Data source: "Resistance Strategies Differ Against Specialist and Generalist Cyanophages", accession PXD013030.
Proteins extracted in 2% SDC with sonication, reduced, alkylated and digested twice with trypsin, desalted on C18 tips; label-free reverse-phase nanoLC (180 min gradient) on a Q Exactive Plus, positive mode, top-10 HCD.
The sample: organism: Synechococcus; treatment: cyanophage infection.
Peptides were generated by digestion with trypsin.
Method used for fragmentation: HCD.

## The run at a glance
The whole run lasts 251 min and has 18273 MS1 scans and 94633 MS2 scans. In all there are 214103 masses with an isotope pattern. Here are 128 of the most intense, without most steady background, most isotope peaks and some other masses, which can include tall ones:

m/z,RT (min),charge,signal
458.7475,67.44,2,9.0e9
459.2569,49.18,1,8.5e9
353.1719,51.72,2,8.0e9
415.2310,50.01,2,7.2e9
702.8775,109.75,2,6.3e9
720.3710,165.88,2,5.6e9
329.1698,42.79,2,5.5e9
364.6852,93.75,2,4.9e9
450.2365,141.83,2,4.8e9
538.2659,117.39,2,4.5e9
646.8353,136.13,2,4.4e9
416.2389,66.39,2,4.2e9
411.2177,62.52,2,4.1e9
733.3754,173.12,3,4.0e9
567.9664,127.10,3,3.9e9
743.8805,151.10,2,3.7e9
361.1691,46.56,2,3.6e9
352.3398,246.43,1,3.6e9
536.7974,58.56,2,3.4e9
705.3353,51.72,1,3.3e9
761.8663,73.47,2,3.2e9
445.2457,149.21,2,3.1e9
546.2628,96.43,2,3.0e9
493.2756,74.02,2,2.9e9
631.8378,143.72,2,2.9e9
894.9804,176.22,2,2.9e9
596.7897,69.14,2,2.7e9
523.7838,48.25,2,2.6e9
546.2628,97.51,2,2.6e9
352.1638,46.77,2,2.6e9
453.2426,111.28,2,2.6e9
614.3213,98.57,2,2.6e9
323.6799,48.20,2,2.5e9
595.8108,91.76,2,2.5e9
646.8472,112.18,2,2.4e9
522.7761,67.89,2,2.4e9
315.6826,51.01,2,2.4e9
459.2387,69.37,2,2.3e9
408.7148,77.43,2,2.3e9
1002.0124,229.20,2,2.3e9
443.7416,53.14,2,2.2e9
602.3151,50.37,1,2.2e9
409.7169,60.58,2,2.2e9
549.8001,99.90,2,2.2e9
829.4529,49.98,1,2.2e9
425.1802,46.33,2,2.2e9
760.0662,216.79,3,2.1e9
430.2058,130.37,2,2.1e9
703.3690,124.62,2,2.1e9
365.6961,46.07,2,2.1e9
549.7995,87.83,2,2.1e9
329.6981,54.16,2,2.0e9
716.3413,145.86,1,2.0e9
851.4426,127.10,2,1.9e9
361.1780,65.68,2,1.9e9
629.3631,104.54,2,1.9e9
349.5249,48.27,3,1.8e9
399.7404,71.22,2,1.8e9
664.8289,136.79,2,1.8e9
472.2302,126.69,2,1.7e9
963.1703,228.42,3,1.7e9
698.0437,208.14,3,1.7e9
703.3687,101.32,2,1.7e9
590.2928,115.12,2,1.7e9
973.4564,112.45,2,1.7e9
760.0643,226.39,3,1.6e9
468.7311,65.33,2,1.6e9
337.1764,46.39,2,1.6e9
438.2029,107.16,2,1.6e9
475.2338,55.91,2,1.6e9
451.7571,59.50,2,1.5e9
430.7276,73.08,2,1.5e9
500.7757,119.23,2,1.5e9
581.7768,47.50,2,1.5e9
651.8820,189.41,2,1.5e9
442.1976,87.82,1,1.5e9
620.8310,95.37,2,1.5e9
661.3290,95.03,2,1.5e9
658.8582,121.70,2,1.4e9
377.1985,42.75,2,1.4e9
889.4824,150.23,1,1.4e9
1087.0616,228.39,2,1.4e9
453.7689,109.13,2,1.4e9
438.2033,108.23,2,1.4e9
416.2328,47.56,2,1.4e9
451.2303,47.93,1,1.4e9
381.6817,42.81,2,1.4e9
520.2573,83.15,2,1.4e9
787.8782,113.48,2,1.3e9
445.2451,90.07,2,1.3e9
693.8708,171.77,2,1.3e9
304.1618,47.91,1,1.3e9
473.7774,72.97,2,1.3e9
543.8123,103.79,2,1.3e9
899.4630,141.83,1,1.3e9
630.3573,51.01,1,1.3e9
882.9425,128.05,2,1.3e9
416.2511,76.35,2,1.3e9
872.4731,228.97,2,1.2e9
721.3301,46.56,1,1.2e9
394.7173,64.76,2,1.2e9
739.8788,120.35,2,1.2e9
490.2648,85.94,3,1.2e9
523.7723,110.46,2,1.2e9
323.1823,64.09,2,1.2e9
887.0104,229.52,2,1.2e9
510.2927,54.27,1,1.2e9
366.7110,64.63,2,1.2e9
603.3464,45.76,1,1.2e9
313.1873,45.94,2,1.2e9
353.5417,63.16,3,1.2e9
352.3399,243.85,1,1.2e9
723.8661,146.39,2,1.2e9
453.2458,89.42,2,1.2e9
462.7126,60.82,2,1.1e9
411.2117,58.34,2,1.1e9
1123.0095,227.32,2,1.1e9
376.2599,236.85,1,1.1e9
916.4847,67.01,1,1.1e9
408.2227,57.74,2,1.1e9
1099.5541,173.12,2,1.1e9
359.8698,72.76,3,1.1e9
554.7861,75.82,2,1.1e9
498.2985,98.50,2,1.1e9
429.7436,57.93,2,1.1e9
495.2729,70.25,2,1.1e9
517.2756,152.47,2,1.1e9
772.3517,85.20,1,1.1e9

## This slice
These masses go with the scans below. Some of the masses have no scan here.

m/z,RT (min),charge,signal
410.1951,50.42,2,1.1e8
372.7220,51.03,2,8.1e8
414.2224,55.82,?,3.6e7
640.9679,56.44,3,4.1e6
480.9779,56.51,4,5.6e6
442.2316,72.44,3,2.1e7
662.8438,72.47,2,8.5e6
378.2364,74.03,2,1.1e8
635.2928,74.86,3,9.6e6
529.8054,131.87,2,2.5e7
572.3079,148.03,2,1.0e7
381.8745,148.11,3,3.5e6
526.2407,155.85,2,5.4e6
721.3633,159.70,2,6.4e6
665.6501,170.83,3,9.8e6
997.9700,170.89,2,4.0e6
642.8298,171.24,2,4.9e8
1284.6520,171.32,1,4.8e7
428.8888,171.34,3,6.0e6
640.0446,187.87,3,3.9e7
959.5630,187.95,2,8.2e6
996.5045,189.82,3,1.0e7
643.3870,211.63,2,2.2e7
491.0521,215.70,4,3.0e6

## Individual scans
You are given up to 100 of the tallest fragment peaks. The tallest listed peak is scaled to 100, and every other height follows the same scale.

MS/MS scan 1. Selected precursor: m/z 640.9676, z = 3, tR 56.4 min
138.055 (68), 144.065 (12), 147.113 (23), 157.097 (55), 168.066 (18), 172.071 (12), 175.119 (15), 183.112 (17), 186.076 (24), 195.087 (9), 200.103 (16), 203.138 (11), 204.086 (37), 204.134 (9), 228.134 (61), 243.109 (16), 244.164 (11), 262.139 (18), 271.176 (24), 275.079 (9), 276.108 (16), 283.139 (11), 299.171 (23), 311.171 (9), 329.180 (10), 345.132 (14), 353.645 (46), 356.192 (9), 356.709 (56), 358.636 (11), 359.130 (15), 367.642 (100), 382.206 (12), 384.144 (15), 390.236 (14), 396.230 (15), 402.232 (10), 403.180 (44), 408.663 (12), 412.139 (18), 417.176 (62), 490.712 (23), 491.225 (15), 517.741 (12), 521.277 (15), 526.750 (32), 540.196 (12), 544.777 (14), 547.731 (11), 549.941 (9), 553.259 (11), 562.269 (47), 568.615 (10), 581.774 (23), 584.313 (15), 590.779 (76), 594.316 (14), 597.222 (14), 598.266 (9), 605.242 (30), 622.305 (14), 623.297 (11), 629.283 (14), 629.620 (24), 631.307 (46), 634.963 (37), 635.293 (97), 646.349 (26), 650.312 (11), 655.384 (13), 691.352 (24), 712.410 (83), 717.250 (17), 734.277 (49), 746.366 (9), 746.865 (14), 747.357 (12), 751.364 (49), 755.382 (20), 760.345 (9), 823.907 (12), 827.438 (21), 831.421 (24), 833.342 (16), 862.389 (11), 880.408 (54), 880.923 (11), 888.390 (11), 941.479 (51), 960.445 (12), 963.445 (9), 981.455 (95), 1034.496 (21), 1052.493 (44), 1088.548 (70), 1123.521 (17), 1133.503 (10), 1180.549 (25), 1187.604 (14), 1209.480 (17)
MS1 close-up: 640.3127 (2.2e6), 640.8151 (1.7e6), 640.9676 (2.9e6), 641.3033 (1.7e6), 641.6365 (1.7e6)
Best candidate: C(cam)GGHQGHVFNDGPRPTGK [0.99]
Annotated peaks: 147.113 y1, 195.087 int. GH, 204.134 y2, 275.079 b3, 356.709 y7²⁺, 358.636 b7-H2O²⁺, 359.130 b7-NH3²⁺, 367.642 b7²⁺, 384.144 a4, 402.232 y4, 408.663 b8-NH3²⁺, 412.139 b4, 417.176 b8²⁺, 490.712 b9²⁺, 540.196 b5, 544.777 y10²⁺, 547.731 b10²⁺, 568.615 y16³⁺, 594.316 y11²⁺, 597.222 b6, 605.242 b11²⁺, 634.963 p-H2O³⁺, 635.293 p-NH3³⁺, 655.384 y6, 691.352 y13²⁺, 712.410 y7, 717.250 b7-NH3, 734.277 b7, 746.366 y14-H2O²⁺, 746.865 y14-NH3²⁺, 755.382 y14²⁺, 823.907 y15²⁺, 827.438 y8, 833.342 b8, 880.923 y17²⁺, 941.479 y9, 1088.548 y10, 1187.604 y11, 1209.480 b11
Looks chimeric with: VGAATETEMKDK (2+, m/z 640.31): 157.097 b2, 228.134 b3, 262.139 y2, 299.171 b4, 390.236 y3, 521.277 y4, 751.364 y6, 880.408 y7, 981.455 y8, 1052.493 y9, 1123.521 y10, 1180.549 y11

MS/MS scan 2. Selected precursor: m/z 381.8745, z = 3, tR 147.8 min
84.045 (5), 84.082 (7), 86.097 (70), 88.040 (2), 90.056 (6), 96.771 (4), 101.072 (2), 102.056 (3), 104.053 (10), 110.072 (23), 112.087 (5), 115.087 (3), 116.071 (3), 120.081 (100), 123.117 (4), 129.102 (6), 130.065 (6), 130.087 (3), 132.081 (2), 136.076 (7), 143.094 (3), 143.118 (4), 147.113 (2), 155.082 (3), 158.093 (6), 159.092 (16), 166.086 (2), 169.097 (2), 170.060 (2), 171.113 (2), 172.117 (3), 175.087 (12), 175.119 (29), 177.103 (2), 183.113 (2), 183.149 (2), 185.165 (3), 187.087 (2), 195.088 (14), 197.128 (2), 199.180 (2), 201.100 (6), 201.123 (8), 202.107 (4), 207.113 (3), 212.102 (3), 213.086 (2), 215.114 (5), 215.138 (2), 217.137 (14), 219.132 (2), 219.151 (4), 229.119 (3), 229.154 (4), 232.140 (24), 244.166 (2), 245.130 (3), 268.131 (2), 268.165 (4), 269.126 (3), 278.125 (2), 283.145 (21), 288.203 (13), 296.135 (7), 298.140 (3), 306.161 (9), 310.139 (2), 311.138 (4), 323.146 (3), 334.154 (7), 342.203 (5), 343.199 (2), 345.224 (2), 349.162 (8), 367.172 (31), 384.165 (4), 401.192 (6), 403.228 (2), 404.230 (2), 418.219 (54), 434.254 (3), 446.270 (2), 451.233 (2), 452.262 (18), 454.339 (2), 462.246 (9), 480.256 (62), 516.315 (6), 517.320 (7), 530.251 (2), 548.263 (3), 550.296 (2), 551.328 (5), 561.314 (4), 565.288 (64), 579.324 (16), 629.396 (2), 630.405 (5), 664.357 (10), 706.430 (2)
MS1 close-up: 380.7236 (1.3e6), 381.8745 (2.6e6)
Best candidate: HGTALVFWGR [0.99]
Annotated peaks: 86.097 Imm-L/I, 110.072 Imm-H, 112.087 Imm-R-NH3, 120.081 Imm-F, 158.093 y1-NH3, 159.092 Imm-W, 175.087 b4-H2O²⁺, 175.119 y1, 195.088 b2, 201.100 y3-NH3²⁺, 215.114 y2-NH3, 232.140 y2, 278.125 b3-H2O, 283.145 y4²⁺, 296.135 b3, 306.161 int. FW-CO, 334.154 int. FW, 343.199 int. GTAL, 349.162 b4-H2O, 367.172 b4, 401.192 y3-NH3, 418.219 y3, 452.262 a5, 462.246 b5-H2O, 480.256 b5, 548.263 y4-NH3, 551.328 a6, 561.314 b6-H2O, 565.288 y4, 579.324 b6, 664.357 y5

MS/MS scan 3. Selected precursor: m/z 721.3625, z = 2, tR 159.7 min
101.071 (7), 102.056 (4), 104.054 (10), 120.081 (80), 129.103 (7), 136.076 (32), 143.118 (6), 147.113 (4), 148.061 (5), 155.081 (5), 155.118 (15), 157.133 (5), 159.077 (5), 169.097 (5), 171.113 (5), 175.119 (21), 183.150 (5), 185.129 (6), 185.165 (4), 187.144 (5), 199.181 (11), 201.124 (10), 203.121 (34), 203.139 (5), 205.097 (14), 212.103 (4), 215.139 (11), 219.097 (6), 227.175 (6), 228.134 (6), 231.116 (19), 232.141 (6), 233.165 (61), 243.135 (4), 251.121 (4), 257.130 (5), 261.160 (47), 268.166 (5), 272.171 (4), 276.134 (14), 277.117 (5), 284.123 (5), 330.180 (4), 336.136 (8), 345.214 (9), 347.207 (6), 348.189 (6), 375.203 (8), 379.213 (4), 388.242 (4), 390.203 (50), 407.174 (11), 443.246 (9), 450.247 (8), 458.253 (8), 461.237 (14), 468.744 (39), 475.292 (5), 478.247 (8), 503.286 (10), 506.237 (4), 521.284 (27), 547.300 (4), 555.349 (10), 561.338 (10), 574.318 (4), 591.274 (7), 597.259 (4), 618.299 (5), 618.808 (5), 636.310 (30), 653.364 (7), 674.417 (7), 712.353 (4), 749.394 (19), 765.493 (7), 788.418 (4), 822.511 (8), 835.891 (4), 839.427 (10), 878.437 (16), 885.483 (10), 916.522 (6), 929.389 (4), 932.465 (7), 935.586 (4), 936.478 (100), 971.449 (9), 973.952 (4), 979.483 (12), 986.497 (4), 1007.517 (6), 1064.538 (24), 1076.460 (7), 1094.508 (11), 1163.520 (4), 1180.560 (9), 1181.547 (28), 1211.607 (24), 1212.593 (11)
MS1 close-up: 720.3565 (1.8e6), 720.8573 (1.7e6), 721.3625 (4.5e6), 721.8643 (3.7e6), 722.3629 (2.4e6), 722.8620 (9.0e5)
Best candidate: VMFGAPGETYTLR [0.99]
Annotated peaks: 102.056 Imm-E, 104.054 Imm-M, 120.081 Imm-F, 136.076 Imm-Y, 175.119 y1, 203.121 a2, 231.116 b2, 276.134 int. FGA, 284.123 int. PGE, 336.136 int. MFG, 407.174 int. MFGA, 468.744 y8²⁺, 653.364 y5, 712.353 p-H2O²⁺, 839.427 y7, 936.478 y8, 1007.517 y9, 1064.538 y10, 1211.607 y11

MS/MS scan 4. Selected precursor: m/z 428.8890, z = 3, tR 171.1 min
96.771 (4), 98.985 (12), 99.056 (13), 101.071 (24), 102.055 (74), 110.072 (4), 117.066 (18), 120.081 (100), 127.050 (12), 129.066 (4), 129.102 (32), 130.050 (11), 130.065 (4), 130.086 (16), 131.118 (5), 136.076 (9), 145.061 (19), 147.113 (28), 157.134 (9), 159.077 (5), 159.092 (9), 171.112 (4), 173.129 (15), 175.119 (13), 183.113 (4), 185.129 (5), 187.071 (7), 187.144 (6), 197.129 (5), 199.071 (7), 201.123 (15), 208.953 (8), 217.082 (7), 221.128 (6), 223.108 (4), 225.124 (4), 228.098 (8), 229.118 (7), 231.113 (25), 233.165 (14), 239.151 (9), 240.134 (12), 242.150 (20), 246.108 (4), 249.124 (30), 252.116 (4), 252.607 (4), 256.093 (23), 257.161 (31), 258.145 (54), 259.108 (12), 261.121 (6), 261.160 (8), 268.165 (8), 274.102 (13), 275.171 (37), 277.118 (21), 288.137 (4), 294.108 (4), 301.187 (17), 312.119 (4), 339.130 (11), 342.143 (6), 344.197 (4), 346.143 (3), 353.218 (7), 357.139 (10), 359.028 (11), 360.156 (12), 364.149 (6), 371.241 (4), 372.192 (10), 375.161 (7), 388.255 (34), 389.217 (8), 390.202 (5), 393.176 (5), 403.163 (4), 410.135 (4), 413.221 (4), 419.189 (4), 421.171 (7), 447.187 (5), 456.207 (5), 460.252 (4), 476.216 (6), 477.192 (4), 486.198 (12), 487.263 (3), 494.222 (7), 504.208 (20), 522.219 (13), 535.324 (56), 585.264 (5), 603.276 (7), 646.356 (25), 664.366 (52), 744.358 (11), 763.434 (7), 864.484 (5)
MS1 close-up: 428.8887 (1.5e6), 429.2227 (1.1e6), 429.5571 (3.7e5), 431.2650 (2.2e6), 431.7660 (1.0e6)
Best candidate: GSEFTVEFLQK [0.99]
Annotated peaks: 101.071 Imm-Q, 102.055 Imm-E, 117.066 a2, 120.081 Imm-F, 127.050 b2-H2O, 129.102 y1-H2O, 130.086 y1-NH3, 145.061 b2, 147.113 y1, 173.129 int. TV-CO, 183.113 int. TV-H2O, 199.071 int. SE-H2O, 201.123 int. TV, 217.082 int. SE, 221.128 int. FT-CO, 229.118 int. VE, 231.113 int. FT-H2O, 233.165 int. FL-CO, 242.150 int. LQ, 246.108 a3, 249.124 int. FT, 256.093 b3-H2O, 257.161 y2-H2O, 258.145 y2-NH3, 259.108 int. EF-H2O, 261.160 int. FL, 268.165 y4²⁺, 274.102 b3, 275.171 y2, 277.118 int. EF, 364.149 int. SEF, 372.192 int. EFL-H2O, 388.255 y3, 389.217 int. FLQ, 390.202 int. EFL, 393.176 a4, 403.163 b4-H2O, 421.171 b4, 494.222 a5, 504.208 b5-H2O, 522.219 b5, 535.324 y4, 603.276 b6-H2O, 646.356 y5-H2O, 664.366 y5, 763.434 y6, 864.484 y7

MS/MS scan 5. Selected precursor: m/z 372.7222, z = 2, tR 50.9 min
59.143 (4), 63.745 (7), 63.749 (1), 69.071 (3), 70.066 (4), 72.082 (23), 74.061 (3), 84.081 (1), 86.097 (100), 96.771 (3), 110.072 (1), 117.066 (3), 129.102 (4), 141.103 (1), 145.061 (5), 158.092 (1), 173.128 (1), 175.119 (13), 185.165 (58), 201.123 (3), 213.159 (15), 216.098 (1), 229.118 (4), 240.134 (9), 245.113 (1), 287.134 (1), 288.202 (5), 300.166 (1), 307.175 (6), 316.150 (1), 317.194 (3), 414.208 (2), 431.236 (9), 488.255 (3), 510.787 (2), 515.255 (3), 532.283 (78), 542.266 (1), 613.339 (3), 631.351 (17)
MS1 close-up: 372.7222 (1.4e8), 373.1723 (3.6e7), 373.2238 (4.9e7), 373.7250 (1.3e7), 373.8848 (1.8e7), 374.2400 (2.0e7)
Best candidate: IVTNAAR [0.60]; else LVTNAAR [0.30]
Annotated peaks for the first candidate: 72.082 Imm-V, 74.061 Imm-T, 86.097 Imm-L/I, 158.092 y1-NH3, 173.128 int. VT-CO, 175.119 y1, 185.165 a2, 201.123 int. VT, 213.159 b2, 216.098 int. TN, 287.134 int. TNA, 300.166 y3-NH3, 307.175 y6-H2O²⁺, 317.194 y3, 414.208 y4-NH3, 431.236 y4, 515.255 y5-NH3, 532.283 y5, 613.339 y6-H2O, 631.351 y6

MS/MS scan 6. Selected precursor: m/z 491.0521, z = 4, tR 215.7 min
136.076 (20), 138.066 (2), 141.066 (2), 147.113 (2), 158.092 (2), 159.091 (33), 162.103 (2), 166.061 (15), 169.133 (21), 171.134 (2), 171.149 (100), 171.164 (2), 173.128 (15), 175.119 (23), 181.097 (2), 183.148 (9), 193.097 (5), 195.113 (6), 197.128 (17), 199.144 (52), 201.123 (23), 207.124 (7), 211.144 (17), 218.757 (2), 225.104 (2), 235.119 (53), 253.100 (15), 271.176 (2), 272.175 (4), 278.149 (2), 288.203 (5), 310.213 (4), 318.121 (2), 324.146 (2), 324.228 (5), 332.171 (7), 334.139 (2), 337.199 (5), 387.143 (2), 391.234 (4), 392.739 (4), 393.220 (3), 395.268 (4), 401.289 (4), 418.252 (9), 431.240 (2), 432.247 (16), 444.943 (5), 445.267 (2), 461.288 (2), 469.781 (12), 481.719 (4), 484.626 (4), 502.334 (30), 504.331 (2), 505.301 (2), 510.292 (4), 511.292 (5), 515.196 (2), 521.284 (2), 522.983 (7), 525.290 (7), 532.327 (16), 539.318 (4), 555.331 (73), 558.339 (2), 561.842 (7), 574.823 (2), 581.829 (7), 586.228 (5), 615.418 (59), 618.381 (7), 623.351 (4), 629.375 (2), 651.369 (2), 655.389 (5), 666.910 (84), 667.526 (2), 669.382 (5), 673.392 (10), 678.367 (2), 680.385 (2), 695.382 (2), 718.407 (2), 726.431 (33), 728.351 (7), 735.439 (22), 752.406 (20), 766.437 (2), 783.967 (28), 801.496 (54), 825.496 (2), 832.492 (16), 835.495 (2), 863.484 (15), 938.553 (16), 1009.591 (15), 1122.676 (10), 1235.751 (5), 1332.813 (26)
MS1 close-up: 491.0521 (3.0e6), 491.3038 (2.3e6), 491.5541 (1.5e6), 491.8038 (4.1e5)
Best candidate: unidentified

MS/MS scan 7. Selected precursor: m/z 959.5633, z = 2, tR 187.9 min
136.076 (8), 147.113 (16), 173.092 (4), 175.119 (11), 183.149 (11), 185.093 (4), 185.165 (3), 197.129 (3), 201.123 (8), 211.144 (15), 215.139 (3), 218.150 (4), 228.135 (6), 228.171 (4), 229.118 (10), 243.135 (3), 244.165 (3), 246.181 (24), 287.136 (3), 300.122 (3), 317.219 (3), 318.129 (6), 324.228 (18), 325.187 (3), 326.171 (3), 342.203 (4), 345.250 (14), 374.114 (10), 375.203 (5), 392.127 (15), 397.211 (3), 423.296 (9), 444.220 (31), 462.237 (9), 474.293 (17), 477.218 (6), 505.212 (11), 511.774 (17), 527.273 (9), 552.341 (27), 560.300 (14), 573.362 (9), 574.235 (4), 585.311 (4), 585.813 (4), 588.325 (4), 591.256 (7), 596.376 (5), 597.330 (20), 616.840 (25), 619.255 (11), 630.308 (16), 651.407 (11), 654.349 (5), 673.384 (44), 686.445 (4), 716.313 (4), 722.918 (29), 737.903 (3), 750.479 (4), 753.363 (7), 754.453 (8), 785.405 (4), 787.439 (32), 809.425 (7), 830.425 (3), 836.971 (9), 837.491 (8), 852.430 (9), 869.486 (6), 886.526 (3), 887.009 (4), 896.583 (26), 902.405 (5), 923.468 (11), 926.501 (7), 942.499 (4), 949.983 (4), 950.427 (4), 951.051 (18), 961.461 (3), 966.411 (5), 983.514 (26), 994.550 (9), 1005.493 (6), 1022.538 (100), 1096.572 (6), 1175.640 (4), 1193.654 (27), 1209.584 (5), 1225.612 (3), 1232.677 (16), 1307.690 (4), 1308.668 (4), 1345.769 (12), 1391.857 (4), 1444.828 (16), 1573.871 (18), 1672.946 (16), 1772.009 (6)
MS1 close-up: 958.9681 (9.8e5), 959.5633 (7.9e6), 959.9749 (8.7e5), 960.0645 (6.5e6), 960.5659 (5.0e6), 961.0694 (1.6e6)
Best candidate: RQNQPEIAVPVLVEVVK [0.99]
Annotated peaks: 147.113 y1, 228.171 y2-H2O, 246.181 y2, 342.203 int. LVE, 345.250 y3, 474.293 y4, 527.273 b4, 573.362 y5, 616.840 b11²⁺, 673.384 b12²⁺, 686.445 y6, 722.918 b13²⁺, 753.363 b6, 787.439 b14²⁺, 836.971 b15²⁺, 951.051 p-NH3²⁺, 1232.677 b11, 1345.769 b12, 1391.857 y13, 1444.828 b13, 1573.871 b14, 1672.946 b15, 1772.009 b16

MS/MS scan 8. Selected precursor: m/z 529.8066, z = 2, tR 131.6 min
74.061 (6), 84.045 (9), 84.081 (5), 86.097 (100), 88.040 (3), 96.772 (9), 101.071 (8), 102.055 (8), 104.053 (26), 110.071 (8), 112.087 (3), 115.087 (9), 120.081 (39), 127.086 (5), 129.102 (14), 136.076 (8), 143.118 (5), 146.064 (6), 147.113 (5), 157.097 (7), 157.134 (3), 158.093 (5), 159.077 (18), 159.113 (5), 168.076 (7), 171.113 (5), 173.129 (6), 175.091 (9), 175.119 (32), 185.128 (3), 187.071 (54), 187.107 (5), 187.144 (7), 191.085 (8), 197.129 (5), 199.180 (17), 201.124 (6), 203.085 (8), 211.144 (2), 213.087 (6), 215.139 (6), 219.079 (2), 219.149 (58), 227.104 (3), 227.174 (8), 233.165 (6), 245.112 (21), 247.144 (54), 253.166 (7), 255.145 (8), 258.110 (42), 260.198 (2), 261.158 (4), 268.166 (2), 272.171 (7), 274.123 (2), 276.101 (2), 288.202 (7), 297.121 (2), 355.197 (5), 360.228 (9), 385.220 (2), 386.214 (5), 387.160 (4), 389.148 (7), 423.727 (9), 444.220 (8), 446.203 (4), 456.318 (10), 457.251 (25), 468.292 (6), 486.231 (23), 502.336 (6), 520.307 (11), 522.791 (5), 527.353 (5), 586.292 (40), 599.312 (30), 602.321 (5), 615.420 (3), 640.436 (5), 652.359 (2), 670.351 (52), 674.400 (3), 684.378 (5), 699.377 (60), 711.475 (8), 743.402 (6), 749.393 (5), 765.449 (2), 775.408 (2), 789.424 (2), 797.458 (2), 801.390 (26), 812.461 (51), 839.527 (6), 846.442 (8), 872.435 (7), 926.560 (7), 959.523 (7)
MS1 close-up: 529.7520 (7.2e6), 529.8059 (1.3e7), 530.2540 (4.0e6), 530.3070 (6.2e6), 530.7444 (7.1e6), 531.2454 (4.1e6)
Best candidate: VFIIEANPR [0.99]
Annotated peaks: 84.045 Imm-E-H2O, 86.097 Imm-L/I, 102.055 Imm-E, 112.087 Imm-R-NH3, 120.081 Imm-F, 158.093 y1-NH3, 175.119 y1, 199.180 int. II-CO, 219.149 a2, 227.174 int. II, 233.165 int. FI-CO, 247.144 b2, 255.145 y2-NH3, 261.158 int. FI, 272.171 y2, 360.228 b3, 386.214 y3, 457.251 y4, 586.292 y5, 699.377 y6, 812.461 y7, 959.523 y8

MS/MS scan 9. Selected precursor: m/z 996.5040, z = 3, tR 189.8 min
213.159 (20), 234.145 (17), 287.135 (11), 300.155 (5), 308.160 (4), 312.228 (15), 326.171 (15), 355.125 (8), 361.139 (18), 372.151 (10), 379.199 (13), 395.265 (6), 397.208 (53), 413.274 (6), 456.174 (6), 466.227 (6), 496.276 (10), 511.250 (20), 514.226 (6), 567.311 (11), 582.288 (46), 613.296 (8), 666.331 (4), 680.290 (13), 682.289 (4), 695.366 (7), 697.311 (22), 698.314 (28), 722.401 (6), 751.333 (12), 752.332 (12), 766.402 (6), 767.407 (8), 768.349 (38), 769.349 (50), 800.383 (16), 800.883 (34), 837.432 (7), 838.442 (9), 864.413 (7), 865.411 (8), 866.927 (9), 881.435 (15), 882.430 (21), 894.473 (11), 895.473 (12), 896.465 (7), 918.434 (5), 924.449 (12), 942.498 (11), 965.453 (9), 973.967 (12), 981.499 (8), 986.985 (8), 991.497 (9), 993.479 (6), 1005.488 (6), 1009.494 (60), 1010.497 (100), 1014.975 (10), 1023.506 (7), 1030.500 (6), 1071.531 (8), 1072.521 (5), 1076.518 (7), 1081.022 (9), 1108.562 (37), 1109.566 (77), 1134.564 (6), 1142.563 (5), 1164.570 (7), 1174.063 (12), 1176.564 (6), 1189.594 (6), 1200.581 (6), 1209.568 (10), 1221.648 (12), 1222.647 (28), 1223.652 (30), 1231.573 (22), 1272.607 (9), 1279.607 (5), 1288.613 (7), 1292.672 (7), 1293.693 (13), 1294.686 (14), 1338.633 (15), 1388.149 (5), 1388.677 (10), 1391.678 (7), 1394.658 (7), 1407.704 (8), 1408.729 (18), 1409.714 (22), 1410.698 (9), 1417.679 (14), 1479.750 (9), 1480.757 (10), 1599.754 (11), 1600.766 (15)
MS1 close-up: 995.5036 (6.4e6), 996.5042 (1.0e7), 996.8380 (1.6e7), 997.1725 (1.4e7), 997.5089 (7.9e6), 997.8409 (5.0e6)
Best candidate: LVVTLDGEDVVDC(cam)EPVIGYLHR(me)GM(ox)E(me)K [0.30]
Annotated peaks: 213.159 b2, 312.228 b3, 395.265 b4-H2O, 413.274 b4, 722.401 y12²⁺, 866.927 y14²⁺, 896.465 y7-H2O, 924.449 y15²⁺, 965.453 y16-NH3²⁺, 973.967 y16²⁺, 1023.506 y17²⁺, 1072.521 y18-NH3²⁺, 1081.022 y18²⁺, 1134.564 y9, 1174.063 y20²⁺, 1231.573 y21²⁺, 1279.607 y22-NH3²⁺, 1338.633 y23²⁺, 1388.149 y24²⁺

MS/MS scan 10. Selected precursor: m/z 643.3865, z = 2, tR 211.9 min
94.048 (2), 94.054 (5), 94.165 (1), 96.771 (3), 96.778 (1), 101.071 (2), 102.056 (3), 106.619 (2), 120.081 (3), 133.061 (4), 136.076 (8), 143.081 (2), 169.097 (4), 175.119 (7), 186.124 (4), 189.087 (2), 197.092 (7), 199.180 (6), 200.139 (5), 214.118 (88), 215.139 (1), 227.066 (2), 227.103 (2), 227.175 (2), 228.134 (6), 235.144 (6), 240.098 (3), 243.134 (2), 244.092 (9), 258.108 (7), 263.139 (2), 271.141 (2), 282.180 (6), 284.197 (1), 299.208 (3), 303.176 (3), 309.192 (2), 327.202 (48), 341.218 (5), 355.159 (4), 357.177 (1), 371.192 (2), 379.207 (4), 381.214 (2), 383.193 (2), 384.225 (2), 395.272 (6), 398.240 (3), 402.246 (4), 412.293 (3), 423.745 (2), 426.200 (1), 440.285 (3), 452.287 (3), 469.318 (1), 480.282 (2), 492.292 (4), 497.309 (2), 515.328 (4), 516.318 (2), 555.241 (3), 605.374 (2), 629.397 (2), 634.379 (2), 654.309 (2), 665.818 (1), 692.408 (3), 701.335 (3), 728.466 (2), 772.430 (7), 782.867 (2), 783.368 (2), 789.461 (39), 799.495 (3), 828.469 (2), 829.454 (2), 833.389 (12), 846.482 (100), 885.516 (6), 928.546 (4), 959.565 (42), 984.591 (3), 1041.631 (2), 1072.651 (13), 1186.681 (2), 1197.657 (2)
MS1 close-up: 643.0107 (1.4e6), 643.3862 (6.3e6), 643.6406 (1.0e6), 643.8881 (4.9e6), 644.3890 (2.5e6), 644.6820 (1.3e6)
Best candidate: VNLLGPSLLGFR [0.99]
Annotated peaks: 120.081 Imm-F, 175.119 y1, 186.124 a2, 197.092 b2-NH3, 199.180 int. LL-CO, 200.139 int. NL-CO, 214.118 b2, 227.175 int. LL, 228.134 int. NL, 284.197 int. LLG, 299.208 a3, 309.192 b3-H2O, 327.202 b3, 341.218 int. NLL, 379.207 y3, 398.240 int. NLLG, 412.293 a4, 423.745 y8²⁺, 440.285 b4, 480.282 y9²⁺, 492.292 y4, 497.309 b5, 605.374 y5, 634.379 p-H2O²⁺, 692.408 y6, 772.430 y7-NH3, 789.461 y7, 828.469 y8-H2O, 829.454 y8-NH3, 846.482 y8, 959.565 y9, 1072.651 y10

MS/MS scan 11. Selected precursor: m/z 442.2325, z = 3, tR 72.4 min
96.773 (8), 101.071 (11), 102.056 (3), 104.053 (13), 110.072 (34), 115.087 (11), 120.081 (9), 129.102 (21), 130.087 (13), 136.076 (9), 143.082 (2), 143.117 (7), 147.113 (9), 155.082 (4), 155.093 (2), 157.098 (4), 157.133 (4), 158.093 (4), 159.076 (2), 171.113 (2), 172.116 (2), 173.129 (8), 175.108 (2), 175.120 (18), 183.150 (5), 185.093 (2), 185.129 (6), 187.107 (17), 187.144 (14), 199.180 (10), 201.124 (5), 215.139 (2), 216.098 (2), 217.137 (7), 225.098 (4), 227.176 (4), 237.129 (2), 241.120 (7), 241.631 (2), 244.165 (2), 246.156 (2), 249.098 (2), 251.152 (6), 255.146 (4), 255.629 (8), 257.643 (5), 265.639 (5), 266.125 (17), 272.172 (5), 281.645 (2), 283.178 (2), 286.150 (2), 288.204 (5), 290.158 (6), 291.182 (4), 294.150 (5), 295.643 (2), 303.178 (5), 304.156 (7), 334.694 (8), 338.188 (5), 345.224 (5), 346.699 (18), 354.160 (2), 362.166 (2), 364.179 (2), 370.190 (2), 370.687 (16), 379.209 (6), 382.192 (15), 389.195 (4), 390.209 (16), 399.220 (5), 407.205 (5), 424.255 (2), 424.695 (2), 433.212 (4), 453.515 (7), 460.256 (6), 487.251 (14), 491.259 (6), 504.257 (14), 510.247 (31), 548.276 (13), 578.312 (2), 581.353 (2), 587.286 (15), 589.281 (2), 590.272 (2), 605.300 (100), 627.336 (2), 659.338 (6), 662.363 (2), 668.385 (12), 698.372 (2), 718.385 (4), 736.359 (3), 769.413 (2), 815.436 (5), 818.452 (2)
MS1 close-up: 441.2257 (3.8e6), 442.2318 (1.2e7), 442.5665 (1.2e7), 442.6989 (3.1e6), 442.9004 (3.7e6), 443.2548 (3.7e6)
Best candidate: MIHQPLGGTSQR [0.99]
Annotated peaks: 101.071 Imm-Q, 104.053 Imm-M, 110.072 Imm-H, 143.117 int. LG-CO, 158.093 y1-NH3, 159.076 int. GT, 171.113 int. LG, 175.120 y1, 216.098 int. SQ, 217.137 a2, 237.129 y4-H2O²⁺, 251.152 int. IH, 255.629 b4²⁺, 265.639 y5-H2O²⁺, 266.125 int. HQ, 286.150 y2-NH3, 294.150 y6-H2O²⁺, 295.643 b5-NH3²⁺, 303.178 y2, 304.156 b5²⁺, 364.179 b3-H2O, 379.209 int. IHQ, 382.192 b3, 390.209 y3, 399.220 y8-H2O²⁺, 491.259 y4, 510.247 b4, 548.276 y5, 587.286 y6-H2O, 590.272 b5-NH3, 605.300 y6, 718.385 y7, 815.436 y8

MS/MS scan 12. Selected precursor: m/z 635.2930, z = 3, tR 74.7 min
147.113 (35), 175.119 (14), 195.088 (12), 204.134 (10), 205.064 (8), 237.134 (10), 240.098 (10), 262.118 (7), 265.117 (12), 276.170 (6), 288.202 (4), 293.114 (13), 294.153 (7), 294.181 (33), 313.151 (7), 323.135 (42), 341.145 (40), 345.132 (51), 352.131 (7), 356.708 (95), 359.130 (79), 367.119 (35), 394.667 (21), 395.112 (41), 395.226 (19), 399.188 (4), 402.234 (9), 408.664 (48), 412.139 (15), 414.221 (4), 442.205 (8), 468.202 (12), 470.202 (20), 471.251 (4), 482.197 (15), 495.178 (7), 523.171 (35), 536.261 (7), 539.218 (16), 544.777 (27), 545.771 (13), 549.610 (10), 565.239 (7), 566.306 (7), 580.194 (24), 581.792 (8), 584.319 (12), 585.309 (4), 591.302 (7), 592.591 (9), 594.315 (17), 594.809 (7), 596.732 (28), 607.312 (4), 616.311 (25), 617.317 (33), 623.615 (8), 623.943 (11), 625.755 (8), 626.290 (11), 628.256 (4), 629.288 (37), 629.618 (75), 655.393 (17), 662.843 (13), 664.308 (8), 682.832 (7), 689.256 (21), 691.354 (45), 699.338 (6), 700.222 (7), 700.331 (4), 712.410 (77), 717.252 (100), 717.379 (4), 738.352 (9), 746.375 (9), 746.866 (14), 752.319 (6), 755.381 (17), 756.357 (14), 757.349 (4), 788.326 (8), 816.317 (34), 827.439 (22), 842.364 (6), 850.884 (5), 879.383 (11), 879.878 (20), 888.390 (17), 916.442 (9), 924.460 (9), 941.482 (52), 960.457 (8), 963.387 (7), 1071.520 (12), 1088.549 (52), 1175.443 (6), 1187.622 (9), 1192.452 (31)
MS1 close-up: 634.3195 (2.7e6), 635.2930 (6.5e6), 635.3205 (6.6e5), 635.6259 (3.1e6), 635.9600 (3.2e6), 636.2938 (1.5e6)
Against scan 1, this peptide measures about 17.02 Da lighter. Shared peaks include scan 1's y8, y9, y10, y10²⁺, y11, y11²⁺, y13²⁺ and y14²⁺. Moved by the same mass, divided by the ion's charge: scan 1's b4 to 395.112, b5 to 523.171, b6 to 580.194, b7 to 717.252, b7²⁺ to 359.130.
Best candidate: C(pyrocam)GGHQGHVFNDGPRPTGK [0.70]
Annotated peaks: 147.113 y1, 195.088 int. GH, 204.134 y2, 237.134 int. HV, 262.118 int. FN, 356.708 y7²⁺, 359.130 b7²⁺, 367.119 a4, 395.112 b4, 402.234 y4, 408.664 b8²⁺, 414.221 y8²⁺, 482.197 b9²⁺, 495.178 a5, 523.171 b5, 536.261 y10-NH3²⁺, 539.218 b10²⁺, 544.777 y10²⁺, 549.610 y15³⁺, 580.194 b6, 585.309 y11-H2O²⁺, 594.315 y11²⁺, 596.732 b11²⁺, 629.288 p-H2O³⁺, 629.618 p-NH3³⁺, 655.393 y6, 662.843 y12²⁺, 682.832 y13-NH3²⁺, 689.256 a7, 691.354 y13²⁺, 700.222 b7-NH3, 712.410 y7, 717.252 b7, 746.375 y14-H2O²⁺, 746.866 y14-NH3²⁺, 755.381 y14²⁺, 788.326 a8, 816.317 b8, 827.439 y8, 842.364 b16-NH3²⁺, 879.383 b17²⁺, 879.878 b17²⁺+i, 924.460 y9-NH3, 941.482 y9, 963.387 b9, 1071.520 y10-NH3, 1088.549 y10, 1175.443 b11-NH3, 1187.622 y11, 1192.452 b11

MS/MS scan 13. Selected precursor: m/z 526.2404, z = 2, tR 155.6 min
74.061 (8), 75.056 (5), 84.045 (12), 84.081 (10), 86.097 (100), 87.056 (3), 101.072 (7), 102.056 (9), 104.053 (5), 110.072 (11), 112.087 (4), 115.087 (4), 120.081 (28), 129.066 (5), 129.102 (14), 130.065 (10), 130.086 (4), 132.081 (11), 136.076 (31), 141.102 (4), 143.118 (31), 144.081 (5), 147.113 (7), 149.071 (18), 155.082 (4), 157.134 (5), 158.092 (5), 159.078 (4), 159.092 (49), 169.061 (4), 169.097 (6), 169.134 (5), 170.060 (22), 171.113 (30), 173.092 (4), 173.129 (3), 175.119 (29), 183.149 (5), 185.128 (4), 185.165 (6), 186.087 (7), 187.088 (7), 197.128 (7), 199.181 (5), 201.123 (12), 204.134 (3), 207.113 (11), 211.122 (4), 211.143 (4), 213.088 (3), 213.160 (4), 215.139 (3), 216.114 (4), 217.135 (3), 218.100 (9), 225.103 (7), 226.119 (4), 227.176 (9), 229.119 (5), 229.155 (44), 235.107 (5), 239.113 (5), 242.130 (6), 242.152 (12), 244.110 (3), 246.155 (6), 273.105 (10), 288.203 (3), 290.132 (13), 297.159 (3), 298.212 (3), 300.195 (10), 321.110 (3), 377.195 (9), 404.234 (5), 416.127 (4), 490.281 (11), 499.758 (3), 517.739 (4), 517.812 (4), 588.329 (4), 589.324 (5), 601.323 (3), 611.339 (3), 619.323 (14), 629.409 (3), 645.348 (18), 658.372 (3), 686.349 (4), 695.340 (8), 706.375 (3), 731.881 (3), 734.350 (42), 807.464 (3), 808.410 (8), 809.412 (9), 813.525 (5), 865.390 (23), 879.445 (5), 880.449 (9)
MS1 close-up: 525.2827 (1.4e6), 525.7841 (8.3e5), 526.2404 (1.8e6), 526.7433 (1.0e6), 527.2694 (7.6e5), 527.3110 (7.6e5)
Best candidate: WMDELMAR [0.99]
Annotated peaks: 84.045 Imm-E-H2O, 86.097 Imm-L/I, 102.056 Imm-E, 104.053 Imm-M, 112.087 Imm-R-NH3, 158.092 y1-NH3, 159.092 Imm-W, 175.119 y1, 246.155 y2, 290.132 a2, 377.195 y3, 490.281 y4, 619.323 y5, 734.350 y6, 865.390 y7

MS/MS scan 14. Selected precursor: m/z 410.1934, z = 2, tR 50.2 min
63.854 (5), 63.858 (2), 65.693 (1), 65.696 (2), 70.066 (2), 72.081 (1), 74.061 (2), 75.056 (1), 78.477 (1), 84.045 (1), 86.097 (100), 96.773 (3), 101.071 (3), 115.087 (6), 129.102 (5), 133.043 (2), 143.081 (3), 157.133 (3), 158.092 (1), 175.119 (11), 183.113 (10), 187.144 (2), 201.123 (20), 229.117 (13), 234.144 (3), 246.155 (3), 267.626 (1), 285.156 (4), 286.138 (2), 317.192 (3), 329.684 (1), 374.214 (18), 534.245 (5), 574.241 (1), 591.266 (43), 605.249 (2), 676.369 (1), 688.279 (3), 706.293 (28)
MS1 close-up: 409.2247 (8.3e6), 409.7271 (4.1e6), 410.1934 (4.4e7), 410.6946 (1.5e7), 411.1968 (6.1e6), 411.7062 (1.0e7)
Best candidate: LDGC(cam)GAAR [0.99]
Annotated peaks: 86.097 Imm-L/I, 115.087 int. AA-CO, 133.043 Imm-C(cam), 143.081 int. AA, 158.092 y1-NH3, 175.119 y1, 201.123 a2, 229.117 b2, 246.155 y2, 267.626 y5²⁺, 286.138 b3, 317.192 y3, 374.214 y4, 534.245 y5, 574.241 y6-NH3, 591.266 y6, 688.279 y7-H2O, 706.293 y7

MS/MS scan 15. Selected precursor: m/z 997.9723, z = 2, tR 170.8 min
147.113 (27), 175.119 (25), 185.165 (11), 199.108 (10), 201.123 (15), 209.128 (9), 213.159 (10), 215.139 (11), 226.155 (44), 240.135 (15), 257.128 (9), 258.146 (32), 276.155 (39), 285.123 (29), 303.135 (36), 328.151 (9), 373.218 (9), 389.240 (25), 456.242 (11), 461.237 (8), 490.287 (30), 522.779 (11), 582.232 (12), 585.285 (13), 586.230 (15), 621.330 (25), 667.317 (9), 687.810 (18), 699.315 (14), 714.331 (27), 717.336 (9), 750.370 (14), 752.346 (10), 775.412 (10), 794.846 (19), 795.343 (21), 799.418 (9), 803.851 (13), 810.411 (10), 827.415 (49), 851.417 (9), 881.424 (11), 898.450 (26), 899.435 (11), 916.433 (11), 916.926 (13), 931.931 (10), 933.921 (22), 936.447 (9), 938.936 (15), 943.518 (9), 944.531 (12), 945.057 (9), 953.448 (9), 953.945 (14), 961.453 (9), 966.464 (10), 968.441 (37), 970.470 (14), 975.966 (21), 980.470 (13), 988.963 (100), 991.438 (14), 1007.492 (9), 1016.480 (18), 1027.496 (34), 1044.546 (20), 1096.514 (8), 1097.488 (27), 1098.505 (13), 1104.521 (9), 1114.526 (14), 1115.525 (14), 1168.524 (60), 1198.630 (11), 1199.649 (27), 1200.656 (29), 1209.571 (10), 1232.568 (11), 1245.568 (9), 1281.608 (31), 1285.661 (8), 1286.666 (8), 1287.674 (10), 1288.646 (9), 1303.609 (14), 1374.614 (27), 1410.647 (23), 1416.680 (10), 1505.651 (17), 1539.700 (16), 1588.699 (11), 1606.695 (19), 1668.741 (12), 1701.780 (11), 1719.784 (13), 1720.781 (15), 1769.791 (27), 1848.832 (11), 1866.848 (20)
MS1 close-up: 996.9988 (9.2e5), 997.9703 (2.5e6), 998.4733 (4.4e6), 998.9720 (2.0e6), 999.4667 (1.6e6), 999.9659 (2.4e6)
Best candidate: KPTEEEIAESMEMTIEK [0.99]
Annotated peaks: 147.113 y1, 199.108 int. PT, 209.128 b2-NH3, 215.139 int. TI, 226.155 b2, 258.146 y2-H2O, 276.155 y2, 328.151 int. PTE, 389.240 y3, 456.242 b4, 490.287 y4, 585.285 b5, 621.330 y5, 687.810 b12²⁺, 714.331 b6, 750.370 y6, 794.846 b14-H2O²⁺, 795.343 b14-NH3²⁺, 799.418 a7, 803.851 b14²⁺, 827.415 b7, 881.424 y7, 898.450 b8, 933.921 y16²⁺, 968.441 y8, 988.963 p-H2O²⁺, 1027.496 b9, 1096.514 b10-H2O, 1097.488 y9, 1114.526 b10, 1115.525 b10+i, 1168.524 y10, 1245.568 b11, 1281.608 y11, 1374.614 b12, 1410.647 y12, 1505.651 b13, 1539.700 y13, 1588.699 b14-H2O, 1606.695 b14, 1668.741 y14, 1701.780 b15-H2O, 1719.784 b15, 1720.781 b15+i, 1769.791 y15, 1848.832 b16, 1866.848 y16

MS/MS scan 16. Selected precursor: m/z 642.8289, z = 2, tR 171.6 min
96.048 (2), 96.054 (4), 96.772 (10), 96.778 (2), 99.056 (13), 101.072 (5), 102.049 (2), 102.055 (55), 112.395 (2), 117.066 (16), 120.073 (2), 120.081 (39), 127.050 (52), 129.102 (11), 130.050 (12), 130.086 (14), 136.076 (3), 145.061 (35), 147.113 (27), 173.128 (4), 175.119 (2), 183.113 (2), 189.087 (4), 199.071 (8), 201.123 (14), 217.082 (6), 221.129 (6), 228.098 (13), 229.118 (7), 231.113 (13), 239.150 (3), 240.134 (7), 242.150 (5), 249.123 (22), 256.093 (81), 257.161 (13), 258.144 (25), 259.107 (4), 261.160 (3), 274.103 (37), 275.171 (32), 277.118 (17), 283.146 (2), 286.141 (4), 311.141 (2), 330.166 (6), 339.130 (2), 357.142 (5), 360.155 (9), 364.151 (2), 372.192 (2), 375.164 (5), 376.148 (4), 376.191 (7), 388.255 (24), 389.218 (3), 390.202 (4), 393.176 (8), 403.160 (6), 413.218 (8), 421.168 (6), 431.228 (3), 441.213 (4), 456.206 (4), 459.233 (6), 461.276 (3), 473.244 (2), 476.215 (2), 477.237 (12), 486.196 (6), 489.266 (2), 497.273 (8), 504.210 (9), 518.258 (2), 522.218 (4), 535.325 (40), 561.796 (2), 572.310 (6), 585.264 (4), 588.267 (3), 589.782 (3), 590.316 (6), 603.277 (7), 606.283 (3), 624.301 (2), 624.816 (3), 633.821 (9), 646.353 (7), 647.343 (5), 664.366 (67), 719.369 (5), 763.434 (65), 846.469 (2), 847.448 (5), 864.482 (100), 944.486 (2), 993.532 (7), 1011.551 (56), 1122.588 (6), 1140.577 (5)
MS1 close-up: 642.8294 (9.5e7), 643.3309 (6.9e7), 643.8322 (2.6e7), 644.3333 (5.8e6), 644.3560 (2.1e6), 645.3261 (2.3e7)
The same neutral mass as scan 4, in a different charge state. The peaks in common include scan 4's b5, y1, y2, y3, y4, y5, y6 and y7.
Best candidate: GSEFTVEFLQK [0.99]
Annotated peaks: 101.072 Imm-Q, 102.055 Imm-E, 117.066 a2, 120.081 Imm-F, 127.050 b2-H2O, 129.102 y1-H2O, 130.086 y1-NH3, 145.061 b2, 147.113 y1, 173.128 int. TV-CO, 183.113 int. TV-H2O, 189.087 int. SE-CO, 199.071 int. SE-H2O, 201.123 int. TV, 217.082 int. SE, 221.129 int. FT-CO, 229.118 int. VE, 231.113 int. FT-H2O, 242.150 int. LQ, 249.123 int. FT, 256.093 b3-H2O, 257.161 y2-H2O, 258.144 y2-NH3, 259.107 int. EF-H2O, 261.160 int. FL, 274.103 b3, 275.171 y2, 277.118 int. EF, 330.166 int. TVE, 364.151 int. SEF, 372.192 int. EFL-H2O, 388.255 y3, 389.218 int. FLQ, 390.202 int. EFL, 393.176 a4, 403.160 b4-H2O, 421.168 b4, 477.237 int. EFTV, 497.273 y8-H2O²⁺, 504.210 b5-H2O, 518.258 int. EFLQ, 522.218 b5, 535.325 y4, 561.796 y9-H2O²⁺, 603.277 b6-H2O, 633.821 p-H2O²⁺, 646.353 y5-H2O, 647.343 y5-NH3, 664.366 y5, 763.434 y6, 846.469 y7-H2O, 847.448 y7-NH3, 864.482 y7, 993.532 y8-H2O, 1011.551 y8, 1122.588 y9-H2O

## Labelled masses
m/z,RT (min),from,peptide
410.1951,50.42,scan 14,LDGC(cam)GAAR
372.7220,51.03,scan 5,IVTNAAR (I or L uncertain)
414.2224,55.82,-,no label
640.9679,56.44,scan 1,C(cam)GGHQGHVFNDGPRPTGK
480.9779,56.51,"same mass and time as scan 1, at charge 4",C(cam)GGHQGHVFNDGPRPTGK
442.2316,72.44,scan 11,MIHQPLGGTSQR
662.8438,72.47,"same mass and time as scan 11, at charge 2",MIHQPLGGTSQR
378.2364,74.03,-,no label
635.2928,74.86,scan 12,C(pyrocam)GGHQGHVFNDGPRPTGK (uncertain)
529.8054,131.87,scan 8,VFIIEANPR
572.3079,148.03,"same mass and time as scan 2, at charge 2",HGTALVFWGR
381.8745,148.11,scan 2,HGTALVFWGR
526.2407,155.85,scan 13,WMDELMAR
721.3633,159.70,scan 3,VMFGAPGETYTLR
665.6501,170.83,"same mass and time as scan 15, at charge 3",KPTEEEIAESMEMTIEK
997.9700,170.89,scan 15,KPTEEEIAESMEMTIEK
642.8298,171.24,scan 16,GSEFTVEFLQK
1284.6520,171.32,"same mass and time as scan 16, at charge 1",GSEFTVEFLQK
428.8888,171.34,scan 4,GSEFTVEFLQK
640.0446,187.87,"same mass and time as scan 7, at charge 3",RQNQPEIAVPVLVEVVK
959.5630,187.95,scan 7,RQNQPEIAVPVLVEVVK
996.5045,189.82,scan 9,LVVTLDGEDVVDC(cam)EPVIGYLHR(me)GM(ox)E(me)K (only a guess)
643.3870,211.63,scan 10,VNLLGPSLLGFR
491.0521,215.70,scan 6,no label